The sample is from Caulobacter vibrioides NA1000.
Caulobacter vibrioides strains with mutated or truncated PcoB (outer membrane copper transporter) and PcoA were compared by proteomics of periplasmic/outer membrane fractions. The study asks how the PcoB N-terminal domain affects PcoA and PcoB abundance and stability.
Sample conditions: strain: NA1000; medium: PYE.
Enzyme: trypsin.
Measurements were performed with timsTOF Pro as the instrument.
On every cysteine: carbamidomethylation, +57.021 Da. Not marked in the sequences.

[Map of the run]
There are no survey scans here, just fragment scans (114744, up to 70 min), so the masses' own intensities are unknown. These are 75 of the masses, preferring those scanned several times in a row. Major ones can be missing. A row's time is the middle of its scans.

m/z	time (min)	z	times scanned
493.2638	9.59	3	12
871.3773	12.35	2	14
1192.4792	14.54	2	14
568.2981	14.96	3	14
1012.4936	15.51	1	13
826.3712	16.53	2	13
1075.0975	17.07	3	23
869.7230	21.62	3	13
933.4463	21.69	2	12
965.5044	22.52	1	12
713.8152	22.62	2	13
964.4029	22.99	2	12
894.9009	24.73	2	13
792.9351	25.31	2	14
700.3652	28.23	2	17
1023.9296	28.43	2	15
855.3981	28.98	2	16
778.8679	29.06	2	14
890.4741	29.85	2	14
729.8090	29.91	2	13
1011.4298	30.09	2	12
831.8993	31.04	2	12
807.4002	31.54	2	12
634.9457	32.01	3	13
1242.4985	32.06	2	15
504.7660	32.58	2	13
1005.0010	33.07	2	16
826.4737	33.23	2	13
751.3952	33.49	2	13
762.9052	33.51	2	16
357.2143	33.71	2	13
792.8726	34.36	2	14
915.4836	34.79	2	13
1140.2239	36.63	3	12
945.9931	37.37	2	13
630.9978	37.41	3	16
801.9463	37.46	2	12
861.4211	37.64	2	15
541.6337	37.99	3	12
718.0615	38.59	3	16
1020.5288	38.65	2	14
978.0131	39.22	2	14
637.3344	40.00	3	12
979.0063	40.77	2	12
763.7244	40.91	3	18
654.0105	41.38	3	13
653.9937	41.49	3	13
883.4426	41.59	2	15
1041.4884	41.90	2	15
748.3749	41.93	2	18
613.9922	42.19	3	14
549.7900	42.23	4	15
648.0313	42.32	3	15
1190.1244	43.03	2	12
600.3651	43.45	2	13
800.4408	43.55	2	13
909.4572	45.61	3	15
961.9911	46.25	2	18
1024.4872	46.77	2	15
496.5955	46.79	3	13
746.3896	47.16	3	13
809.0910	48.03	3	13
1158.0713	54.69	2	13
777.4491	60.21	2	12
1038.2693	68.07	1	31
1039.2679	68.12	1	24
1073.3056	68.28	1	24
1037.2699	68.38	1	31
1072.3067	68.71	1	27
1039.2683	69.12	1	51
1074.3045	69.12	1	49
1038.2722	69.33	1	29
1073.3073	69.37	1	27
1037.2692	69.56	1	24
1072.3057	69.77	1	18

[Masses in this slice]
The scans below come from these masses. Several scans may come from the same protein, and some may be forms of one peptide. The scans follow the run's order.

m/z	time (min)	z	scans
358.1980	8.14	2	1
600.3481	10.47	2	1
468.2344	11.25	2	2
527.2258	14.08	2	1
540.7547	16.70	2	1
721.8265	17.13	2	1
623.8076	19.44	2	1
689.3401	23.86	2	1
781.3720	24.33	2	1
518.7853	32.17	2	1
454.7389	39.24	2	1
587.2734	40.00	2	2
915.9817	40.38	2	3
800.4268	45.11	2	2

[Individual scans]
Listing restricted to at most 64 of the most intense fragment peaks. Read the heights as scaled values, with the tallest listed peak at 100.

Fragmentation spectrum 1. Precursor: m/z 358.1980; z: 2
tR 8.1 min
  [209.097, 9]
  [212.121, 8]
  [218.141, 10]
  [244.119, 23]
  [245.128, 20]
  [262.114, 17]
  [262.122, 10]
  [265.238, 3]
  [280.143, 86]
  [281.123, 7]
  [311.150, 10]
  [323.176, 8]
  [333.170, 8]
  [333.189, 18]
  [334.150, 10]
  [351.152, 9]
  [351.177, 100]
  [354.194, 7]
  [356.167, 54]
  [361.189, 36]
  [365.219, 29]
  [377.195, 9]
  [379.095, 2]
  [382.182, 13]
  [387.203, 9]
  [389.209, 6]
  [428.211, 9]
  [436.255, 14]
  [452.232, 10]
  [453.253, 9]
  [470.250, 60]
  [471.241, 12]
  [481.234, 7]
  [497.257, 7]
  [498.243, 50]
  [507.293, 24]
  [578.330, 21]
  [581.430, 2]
Call: HAAAFAK
Conf.: 0.99
From: 2OG-Fe(II) oxygenase-related protein (CCNA_02972, A0A0H3CBX2)
Ion assignments: b4 351.177, b3 280.143, a5 470.250, b5 498.243, internal AAAF 361.189, y3 365.219, y5 507.293, y6 578.330, y4 436.255, b4-H2O 333.170

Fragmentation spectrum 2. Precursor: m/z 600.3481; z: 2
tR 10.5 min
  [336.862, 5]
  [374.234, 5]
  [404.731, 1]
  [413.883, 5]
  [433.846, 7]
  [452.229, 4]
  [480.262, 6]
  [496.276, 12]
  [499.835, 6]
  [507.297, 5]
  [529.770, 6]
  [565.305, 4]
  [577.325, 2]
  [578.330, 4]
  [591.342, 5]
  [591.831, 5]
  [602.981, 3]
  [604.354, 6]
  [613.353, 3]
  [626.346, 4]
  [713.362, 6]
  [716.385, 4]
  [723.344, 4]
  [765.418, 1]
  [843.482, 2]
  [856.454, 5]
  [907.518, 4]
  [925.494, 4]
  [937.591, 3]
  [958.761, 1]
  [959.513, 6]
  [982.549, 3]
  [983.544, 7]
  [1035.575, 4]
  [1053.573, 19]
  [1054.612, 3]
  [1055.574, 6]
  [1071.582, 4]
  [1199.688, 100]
Against scan 1, this peptide measures about 484.30 Da heavier. The peaks in common include scan 1's y5 and y6. Moved by the same mass: that scan's b5 to 982.549 (b9 here).
Call: KLDKHAAAFAK
Conf.: 0.99
From: 2OG-Fe(II) oxygenase-related protein (CCNA_02972, A0A0H3CBX2)
Ion assignments: parent 1199.688, b10 1053.573, b5-H2O 604.354, parent-H2O 2+ 591.342, y5 507.297, parent-NH3 2+ 591.831, y10 1071.582, y6 578.330, b10-H2O 1035.575, b9 982.549, y8 843.482

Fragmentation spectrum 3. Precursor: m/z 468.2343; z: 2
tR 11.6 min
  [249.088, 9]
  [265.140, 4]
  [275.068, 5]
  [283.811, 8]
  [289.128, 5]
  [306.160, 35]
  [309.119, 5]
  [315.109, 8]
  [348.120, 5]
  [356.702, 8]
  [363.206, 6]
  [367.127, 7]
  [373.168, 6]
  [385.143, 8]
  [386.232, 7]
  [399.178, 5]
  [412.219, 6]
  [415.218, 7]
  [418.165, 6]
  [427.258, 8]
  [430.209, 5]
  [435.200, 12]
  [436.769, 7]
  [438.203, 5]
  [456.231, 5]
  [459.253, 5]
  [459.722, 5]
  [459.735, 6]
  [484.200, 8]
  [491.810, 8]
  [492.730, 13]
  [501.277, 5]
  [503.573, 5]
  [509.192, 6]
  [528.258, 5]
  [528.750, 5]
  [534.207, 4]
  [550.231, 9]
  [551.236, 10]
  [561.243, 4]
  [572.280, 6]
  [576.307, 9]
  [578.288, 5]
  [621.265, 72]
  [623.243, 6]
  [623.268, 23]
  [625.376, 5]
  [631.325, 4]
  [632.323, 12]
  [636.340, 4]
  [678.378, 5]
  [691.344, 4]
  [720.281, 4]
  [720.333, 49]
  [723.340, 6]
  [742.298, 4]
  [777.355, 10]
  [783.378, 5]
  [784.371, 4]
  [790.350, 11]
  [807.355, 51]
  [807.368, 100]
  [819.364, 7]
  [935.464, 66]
Call: KSVADEMR
Conf.: 0.99
From: Uncharacterized protein (CCNA_03308, A0A0H3CC07)
Ion assignments: y7 807.368, y5 621.265, parent 935.464, y6 720.333, y2 306.160, y3 435.200, y7-NH3 790.350, y4 550.231, b5 501.277, parent-NH3 2+ 459.722, y2-NH3 289.128

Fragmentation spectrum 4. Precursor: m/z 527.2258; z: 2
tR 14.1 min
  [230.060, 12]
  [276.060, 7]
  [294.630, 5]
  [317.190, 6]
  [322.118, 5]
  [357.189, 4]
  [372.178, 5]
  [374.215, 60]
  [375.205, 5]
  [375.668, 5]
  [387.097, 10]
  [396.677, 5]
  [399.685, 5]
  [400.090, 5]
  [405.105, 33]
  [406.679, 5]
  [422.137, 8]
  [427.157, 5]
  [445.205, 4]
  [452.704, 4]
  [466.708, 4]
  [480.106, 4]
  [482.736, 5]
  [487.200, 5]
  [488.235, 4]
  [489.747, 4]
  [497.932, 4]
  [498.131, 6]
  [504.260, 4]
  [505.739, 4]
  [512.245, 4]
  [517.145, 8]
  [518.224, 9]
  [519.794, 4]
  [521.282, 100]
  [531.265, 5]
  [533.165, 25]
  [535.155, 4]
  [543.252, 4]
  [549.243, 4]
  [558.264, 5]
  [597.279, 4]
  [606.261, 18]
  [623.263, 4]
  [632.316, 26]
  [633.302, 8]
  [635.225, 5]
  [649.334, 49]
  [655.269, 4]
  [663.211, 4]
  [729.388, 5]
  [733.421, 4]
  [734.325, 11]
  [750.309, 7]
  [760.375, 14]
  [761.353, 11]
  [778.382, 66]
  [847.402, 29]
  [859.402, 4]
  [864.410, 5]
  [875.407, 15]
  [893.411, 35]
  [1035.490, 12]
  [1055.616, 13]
Call: CDEQFGAAR
Conf.: 0.99
From: Uncharacterized protein (CCNA_03308, A0A0H3CC07)
Ion assignments: y5 521.282, y7 778.382, y4 374.215, y6 649.334, y8 893.411, b3 405.105, y6-NH3 632.316, b4 533.165, y8-H2O 875.407, y7-H2O 760.375, y7-NH3 761.353, b3-H2O 387.097, parent-H2O 2+ 518.224, b2 276.060, y3 317.190, b5-NH3 663.211, y4-NH3 357.189, y5-NH3 504.260
Probable second peptide in the scan: GM[Oxidation]IQGQDMR (2+), giving y4 549.243, y5 606.261, y6 734.325, y7 847.402

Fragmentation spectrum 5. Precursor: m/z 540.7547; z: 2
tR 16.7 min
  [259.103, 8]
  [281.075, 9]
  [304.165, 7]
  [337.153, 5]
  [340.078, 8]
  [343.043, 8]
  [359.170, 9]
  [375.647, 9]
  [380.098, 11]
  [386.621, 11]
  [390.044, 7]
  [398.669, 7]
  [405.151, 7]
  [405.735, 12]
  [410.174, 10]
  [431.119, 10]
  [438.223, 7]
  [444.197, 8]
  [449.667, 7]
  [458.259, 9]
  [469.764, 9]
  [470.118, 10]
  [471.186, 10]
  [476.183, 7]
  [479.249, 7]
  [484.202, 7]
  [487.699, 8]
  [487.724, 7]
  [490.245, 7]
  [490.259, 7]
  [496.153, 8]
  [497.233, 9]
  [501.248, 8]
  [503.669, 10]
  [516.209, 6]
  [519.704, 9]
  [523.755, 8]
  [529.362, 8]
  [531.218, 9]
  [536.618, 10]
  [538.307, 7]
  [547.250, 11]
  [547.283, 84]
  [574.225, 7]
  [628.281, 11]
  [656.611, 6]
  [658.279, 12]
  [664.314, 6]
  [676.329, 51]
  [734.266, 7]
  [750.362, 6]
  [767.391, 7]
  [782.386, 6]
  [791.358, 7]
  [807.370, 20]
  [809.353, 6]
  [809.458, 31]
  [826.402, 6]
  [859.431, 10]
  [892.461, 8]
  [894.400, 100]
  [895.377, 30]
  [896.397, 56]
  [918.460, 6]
Call: SVSMEGSVER
Conf.: 0.99
From: Uncharacterized protein (CCNA_03308, A0A0H3CC07)
Ion assignments: y8 894.400, y5 547.283, y6 676.329, y7 807.370, y9 2+ 497.233, y4 490.259, y2 304.165, b5-H2O 516.209

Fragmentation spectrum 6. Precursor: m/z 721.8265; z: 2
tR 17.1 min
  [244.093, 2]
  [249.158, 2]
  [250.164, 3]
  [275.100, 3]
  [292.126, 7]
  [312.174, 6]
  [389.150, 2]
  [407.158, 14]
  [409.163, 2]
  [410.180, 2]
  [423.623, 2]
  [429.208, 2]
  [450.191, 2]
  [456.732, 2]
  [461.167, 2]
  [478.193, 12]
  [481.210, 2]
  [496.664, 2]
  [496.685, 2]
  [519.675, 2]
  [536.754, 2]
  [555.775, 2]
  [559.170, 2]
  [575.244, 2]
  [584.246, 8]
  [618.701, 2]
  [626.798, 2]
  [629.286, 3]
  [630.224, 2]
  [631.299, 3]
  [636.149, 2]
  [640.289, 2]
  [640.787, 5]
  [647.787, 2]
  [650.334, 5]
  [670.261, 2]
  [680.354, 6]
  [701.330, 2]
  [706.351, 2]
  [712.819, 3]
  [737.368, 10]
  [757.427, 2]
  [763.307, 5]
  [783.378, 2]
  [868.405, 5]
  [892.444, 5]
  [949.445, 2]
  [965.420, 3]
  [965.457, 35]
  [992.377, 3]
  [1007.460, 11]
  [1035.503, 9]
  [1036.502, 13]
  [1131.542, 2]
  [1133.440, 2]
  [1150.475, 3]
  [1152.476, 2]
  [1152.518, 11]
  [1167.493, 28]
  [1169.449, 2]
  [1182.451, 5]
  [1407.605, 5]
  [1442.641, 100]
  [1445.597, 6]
Call: YQDAPMGPGVDHR
Conf.: 0.99
From: Uncharacterized protein (CCNA_03308, A0A0H3CC07)
Ion assignments: parent 1442.641, y9 965.457, b3 407.158, y10 1036.502, b4 478.193, y7 737.368, b2 292.126, y2 312.174, y6 680.354, b7 763.307, y8 868.405, y12-H2O 2+ 631.299, b2-NH3 275.100, parent-H2O 2+ 712.819, b4-NH3 461.167, b5 575.244, y3-NH3 410.180, b3-H2O 389.150, y12 2+ 640.289

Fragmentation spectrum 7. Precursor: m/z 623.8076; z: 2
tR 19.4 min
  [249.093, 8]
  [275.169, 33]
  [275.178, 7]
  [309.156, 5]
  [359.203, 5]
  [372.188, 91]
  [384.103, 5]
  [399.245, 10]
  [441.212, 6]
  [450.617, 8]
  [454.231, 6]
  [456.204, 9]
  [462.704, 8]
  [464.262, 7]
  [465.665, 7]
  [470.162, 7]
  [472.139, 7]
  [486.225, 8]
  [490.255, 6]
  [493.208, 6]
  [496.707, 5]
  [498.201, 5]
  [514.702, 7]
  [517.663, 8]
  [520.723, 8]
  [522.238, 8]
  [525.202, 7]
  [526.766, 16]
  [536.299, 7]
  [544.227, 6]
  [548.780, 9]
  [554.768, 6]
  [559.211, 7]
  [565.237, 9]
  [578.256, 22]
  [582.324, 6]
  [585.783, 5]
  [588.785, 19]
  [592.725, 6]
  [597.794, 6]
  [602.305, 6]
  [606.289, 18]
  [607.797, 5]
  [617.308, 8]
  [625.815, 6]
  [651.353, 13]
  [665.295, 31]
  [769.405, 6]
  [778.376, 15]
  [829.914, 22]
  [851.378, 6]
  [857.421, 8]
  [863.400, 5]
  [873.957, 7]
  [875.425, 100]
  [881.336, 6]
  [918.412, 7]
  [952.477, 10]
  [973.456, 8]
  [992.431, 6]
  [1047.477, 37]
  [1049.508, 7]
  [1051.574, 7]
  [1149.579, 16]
Call: AKGDPLSGMDAGK
Conf.: 0.99
From: Uncharacterized protein (CCNA_03308, A0A0H3CC07)
Ion assignments: y9 875.425, b4 372.188, y11 1047.477, y3 275.169, y7 665.295, y6 578.256, y8 778.376, b7-H2O 651.353, b11 2+ 522.238, b9 857.421, b6 582.324

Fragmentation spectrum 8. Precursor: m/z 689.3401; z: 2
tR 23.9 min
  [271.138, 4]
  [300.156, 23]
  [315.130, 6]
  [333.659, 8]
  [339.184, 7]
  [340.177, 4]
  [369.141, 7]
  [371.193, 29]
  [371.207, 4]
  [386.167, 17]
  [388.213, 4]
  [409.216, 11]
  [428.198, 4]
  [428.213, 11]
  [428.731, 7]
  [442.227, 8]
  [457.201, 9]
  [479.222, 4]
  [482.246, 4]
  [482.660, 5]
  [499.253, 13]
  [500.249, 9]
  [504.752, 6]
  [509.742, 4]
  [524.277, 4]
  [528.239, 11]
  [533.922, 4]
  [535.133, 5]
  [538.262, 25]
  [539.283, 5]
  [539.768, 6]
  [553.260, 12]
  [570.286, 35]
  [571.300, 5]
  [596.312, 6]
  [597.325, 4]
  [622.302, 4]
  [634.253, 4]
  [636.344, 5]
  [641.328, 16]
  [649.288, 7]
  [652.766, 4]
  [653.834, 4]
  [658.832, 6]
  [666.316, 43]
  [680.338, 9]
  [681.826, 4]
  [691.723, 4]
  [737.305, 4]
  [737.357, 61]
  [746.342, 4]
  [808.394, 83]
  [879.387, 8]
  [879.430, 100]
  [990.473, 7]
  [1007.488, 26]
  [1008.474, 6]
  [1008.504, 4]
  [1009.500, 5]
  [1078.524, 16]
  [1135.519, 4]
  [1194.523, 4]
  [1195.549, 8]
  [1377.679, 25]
Call: ALDAQAAAQEAYR
Conf.: 0.99
From: Uncharacterized protein (CCNA_03308, A0A0H3CC07)
Ion assignments: y8 879.430, y7 808.394, y6 737.357, y5 666.316, b6 570.286, b4 371.193, y9 1007.488, y4 538.262, parent 1377.679, b3 300.156, internal DAQA 386.167, y10 1078.524, b7 641.328, b5 499.253, b6-NH3 553.260, y3 409.216, internal LDAQ 428.213, parent-H2O 2+ 680.338, y5-NH3 649.288, y9-NH3 990.473, y10 2+ 539.768, internal DAQ 315.130, internal AQA 271.138, y12 2+ 653.834

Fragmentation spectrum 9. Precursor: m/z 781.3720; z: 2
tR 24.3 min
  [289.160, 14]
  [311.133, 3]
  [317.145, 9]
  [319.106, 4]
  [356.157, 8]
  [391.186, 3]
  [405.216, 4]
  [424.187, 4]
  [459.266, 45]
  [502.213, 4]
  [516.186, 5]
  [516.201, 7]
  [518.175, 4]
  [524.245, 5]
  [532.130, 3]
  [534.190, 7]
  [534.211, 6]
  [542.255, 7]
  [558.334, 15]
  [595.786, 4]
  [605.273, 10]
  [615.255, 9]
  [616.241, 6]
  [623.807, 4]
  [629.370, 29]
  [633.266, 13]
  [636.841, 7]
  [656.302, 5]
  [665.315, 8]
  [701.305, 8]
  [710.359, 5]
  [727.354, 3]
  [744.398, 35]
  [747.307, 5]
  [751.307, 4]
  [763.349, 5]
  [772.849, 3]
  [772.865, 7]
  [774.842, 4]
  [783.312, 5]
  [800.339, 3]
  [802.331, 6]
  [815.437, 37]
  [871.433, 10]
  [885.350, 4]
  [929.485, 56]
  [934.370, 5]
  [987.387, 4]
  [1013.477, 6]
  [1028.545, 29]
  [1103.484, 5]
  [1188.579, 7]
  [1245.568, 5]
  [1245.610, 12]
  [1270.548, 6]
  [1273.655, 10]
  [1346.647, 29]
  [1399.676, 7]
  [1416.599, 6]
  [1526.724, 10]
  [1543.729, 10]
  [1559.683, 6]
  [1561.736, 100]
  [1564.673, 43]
Call: GSATGCVNADAVGLNR
Conf.: 0.99
From: Uncharacterized protein (CCNA_03308, A0A0H3CC07)
Ion assignments: parent 1561.736, y9 929.485, y4 459.266, y8 815.437, y7 744.398, y10 1028.545, y13 1346.647, y6 629.370, y5 558.334, y2 289.160, b7 633.266, y12 1245.610, a7 605.273, b7-H2O 615.255, b4 317.145, y13-NH3 2+ 665.315, b5-H2O 356.157, y11 1188.579, b6 534.190, y14-H2O 1399.676, parent-NH3 2+ 772.865, b6-H2O 516.186, b12 1103.484, b8 747.307, b11-NH3 987.387, internal TGC 319.106, b9-H2O 800.339

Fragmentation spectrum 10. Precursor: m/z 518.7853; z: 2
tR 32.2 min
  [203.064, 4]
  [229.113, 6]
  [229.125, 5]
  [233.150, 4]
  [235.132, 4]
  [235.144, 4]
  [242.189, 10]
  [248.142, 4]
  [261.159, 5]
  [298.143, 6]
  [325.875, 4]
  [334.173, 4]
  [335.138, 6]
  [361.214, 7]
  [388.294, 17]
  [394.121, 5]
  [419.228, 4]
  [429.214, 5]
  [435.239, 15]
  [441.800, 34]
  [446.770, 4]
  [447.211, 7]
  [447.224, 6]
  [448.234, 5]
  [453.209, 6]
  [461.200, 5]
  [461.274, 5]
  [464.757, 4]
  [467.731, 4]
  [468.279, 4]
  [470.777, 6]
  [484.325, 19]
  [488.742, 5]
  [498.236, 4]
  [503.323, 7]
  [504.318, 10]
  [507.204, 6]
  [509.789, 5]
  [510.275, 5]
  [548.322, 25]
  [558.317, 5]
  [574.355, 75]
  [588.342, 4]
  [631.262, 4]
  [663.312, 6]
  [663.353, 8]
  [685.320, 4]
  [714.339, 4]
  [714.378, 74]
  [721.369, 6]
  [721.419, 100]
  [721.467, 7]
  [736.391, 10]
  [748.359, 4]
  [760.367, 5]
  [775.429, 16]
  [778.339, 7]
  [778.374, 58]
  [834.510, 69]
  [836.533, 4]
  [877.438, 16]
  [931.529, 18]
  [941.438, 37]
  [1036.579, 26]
Call: DSLFADLKK
Conf.: 0.99
From: 2OG-Fe(II) oxygenase-related protein (CCNA_02972, A0A0H3CBX2)
Ion assignments: y6 721.419, y5 574.355, y7 834.510, y3 388.294, y4 503.323, y6 2+ 361.214, internal LFAD 447.224, b3-H2O 298.143, y8 2+ 461.274, parent-H2O 2+ 509.789, parent-NH3 2+ 510.275, b6-H2O 631.262, internal SLFA 419.228, b2 203.064

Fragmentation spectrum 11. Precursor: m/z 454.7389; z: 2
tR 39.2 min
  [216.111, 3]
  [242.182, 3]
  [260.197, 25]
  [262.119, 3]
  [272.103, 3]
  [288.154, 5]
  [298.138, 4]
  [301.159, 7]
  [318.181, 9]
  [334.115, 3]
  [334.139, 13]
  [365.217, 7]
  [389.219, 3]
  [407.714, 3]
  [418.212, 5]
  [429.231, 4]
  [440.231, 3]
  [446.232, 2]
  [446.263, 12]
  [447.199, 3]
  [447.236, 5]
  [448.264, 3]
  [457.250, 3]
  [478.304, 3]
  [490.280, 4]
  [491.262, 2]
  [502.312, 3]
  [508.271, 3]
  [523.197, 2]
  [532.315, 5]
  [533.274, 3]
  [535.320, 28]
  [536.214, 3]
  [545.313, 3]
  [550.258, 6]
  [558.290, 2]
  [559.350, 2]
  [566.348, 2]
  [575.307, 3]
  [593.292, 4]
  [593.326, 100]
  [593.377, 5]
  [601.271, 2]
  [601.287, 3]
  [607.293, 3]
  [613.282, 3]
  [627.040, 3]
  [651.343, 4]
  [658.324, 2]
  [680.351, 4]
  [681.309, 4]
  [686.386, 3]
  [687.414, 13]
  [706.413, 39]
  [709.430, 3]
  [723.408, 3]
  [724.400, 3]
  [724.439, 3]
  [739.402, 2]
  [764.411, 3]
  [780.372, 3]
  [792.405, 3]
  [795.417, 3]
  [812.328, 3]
Relative to scan 10, the neutral mass is about 128.09 Da lighter. Shifted by that mass: scan 10's y3 to 260.197 (y2 here), y5 to 446.263 (y4 here), y6 to 593.326 (y5 here), y7 to 706.413 (y6 here).
Call: DSLFADLK
Conf.: 0.98
From: 2OG-Fe(II) oxygenase-related protein (CCNA_02972, A0A0H3CBX2)
Ion assignments: y5 593.326, y6 706.413, y2 260.197, internal FAD 334.139, y4 446.263, a3 288.154, b3-H2O 298.138, y4-NH3 429.231, parent-NH3 2+ 446.232

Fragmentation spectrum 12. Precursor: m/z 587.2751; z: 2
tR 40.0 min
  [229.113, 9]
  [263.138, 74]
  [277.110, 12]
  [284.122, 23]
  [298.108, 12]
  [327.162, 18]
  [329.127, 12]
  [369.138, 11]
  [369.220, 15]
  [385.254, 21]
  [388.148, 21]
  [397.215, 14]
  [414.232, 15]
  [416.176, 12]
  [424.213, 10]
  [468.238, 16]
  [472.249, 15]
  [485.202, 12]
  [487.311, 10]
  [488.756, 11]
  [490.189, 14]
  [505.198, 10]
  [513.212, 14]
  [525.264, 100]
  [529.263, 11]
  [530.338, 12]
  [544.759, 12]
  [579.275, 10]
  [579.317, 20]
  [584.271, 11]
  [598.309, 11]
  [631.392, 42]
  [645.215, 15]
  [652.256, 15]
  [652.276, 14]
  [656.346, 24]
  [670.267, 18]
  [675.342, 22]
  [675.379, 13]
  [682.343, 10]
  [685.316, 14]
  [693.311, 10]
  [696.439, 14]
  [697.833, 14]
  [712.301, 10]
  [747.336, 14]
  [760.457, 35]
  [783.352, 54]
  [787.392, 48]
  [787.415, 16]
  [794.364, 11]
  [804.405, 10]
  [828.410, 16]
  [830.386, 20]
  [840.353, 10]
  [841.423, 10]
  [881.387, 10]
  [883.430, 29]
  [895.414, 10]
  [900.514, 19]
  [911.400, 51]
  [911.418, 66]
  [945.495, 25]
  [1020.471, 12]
Call: EADAPEGLQPF
Conf.: 0.70
From: 2OG-Fe(II) oxygenase-related protein (CCNA_02972, A0A0H3CBX2), if the peptide is right
Ion assignments: internal PEGLQ 525.264, y2 263.138, b9 911.418, b8 783.352, y7 787.392, internal DAP 284.122, b7 670.267, b7-H2O 652.256, b3-H2O 298.108, b4-H2O 369.138, y8-NH3 841.423

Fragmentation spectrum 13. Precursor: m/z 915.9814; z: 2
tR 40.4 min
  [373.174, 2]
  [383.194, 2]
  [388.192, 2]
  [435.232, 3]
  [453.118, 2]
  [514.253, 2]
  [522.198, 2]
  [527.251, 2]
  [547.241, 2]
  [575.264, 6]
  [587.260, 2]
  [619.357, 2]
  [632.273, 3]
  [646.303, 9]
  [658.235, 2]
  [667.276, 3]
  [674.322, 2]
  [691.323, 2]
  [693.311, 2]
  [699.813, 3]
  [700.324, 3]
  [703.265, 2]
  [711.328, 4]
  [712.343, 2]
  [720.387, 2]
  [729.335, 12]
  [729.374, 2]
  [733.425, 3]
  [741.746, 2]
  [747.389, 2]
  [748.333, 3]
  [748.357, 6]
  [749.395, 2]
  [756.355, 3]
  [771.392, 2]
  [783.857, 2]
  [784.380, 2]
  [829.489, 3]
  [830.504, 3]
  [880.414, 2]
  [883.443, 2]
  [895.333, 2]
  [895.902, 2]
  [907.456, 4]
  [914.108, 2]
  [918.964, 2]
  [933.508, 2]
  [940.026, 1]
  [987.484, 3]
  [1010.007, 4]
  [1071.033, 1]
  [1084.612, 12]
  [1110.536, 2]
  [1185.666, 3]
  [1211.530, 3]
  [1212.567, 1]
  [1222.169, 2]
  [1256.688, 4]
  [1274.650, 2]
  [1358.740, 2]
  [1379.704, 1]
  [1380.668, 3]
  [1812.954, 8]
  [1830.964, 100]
Call: PSSTTTATPASPLPFTVR
Conf.: 0.90
From: Uncharacterized protein (CCNA_03308, A0A0H3CC07)
Ion assignments: parent 1830.964, y10 1084.612, b8-H2O 729.335, b7 646.303, b6 575.264, parent-NH3 2+ 907.456, y12 1256.688, y7 829.489, y11 1185.666, y5 619.357, b4 373.174

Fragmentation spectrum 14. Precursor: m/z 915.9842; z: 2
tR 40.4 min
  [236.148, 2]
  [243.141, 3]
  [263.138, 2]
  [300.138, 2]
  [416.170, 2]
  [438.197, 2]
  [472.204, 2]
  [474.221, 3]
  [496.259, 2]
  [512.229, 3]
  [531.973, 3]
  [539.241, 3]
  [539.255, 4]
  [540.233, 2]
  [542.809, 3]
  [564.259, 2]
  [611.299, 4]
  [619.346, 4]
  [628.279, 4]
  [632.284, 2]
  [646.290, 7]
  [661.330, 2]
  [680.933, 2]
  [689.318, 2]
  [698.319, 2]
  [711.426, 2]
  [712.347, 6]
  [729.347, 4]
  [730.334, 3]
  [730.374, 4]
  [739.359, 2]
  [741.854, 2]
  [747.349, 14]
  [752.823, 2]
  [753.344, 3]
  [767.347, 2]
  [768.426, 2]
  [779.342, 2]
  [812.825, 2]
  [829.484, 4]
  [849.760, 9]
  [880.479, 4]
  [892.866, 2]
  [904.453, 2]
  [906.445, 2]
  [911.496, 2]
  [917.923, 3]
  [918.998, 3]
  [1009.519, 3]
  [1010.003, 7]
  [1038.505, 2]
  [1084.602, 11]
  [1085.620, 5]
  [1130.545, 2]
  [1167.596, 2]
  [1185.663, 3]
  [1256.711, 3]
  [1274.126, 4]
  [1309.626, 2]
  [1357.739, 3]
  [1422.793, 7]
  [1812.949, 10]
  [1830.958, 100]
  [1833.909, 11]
The same precursor as scan 13 and at about the same time. Recurring here: that scan's y5, y7, y10, y11 and y12.
Call: PSSTTTATPASPLPFTVR
Conf.: 0.90
From: Uncharacterized protein (CCNA_03308, A0A0H3CC07)
Ion assignments: parent 1830.958, b8 747.349, y10 1084.602, y7 829.484, b8-H2O 729.347, y5 619.346, y10 2+ 542.809, y12 1256.711, b5 474.221, y11 1185.663, y13 1357.739

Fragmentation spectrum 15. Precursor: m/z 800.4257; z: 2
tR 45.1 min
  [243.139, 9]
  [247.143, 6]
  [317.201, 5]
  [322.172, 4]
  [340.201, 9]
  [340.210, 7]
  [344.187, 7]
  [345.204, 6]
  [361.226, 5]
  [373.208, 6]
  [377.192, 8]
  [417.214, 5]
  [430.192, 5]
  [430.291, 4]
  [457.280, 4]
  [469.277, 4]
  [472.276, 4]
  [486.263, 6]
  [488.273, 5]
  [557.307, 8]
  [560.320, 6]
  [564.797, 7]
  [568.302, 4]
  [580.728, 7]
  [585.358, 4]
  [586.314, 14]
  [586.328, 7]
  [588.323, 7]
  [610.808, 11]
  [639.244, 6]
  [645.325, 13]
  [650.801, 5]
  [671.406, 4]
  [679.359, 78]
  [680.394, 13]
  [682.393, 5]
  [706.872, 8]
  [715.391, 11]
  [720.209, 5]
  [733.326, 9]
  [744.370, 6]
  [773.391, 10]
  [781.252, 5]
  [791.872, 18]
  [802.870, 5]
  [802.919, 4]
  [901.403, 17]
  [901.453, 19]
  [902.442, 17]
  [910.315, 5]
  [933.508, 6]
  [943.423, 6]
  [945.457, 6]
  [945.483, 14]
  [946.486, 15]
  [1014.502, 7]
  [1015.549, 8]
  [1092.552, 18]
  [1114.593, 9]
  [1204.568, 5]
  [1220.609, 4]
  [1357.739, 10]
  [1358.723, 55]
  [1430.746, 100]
Call: EIPFVLGAQQDGLGR
Conf.: 0.90
From: Uncharacterized protein (CCNA_03308, A0A0H3CC07)
Ion assignments: y13 2+ 679.359, y9 901.453, y6 645.325, y7 773.391, y13 1357.739, y11 2+ 557.307, b5 586.328, internal IPFV 457.280, b3-H2O 322.172

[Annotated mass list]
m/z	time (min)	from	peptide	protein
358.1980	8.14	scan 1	HAAAFAK	2OG-Fe(II) oxygenase-related protein (A0A0H3CBX2)
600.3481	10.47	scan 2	KLDKHAAAFAK	2OG-Fe(II) oxygenase-related protein (A0A0H3CBX2)
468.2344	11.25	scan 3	KSVADEMR	Uncharacterized protein (A0A0H3CC07)
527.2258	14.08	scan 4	CDEQFGAAR	Uncharacterized protein (A0A0H3CC07)
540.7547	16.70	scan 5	SVSMEGSVER	Uncharacterized protein (A0A0H3CC07)
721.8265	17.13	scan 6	YQDAPMGPGVDHR	Uncharacterized protein (A0A0H3CC07)
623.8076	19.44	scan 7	AKGDPLSGMDAGK	Uncharacterized protein (A0A0H3CC07)
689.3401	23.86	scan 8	ALDAQAAAQEAYR	Uncharacterized protein (A0A0H3CC07)
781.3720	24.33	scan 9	GSATGCVNADAVGLNR	Uncharacterized protein (A0A0H3CC07)
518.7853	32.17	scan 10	DSLFADLKK	2OG-Fe(II) oxygenase-related protein (A0A0H3CBX2)
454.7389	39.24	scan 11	DSLFADLK	2OG-Fe(II) oxygenase-related protein (A0A0H3CBX2)
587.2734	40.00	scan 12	EADAPEGLQPF (uncertain)	2OG-Fe(II) oxygenase-related protein (A0A0H3CBX2), if the peptide is right
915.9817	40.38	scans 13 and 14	PSSTTTATPASPLPFTVR	Uncharacterized protein (A0A0H3CC07)
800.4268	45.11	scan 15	EIPFVLGAQQDGLGR	Uncharacterized protein (A0A0H3CC07)

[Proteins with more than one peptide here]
- Scans 1, 2, 10 and 11: 4 peptides of 2OG-Fe(II) oxygenase-related protein (CCNA_02972, A0A0H3CBX2). These scans cover residues 68-87 of its 206 residues. Scan 12 may belong here too.
- Scans 3, 4, 5, 6, 7, 8, 9, 13, 14 and 15: 9 peptides of Uncharacterized protein (CCNA_03308, A0A0H3CC07). These scans cover residues 2-11, 68-85, 131-146, 152-173, 176-188, 190-202, 212-226 and 229-236 of its 259 residues.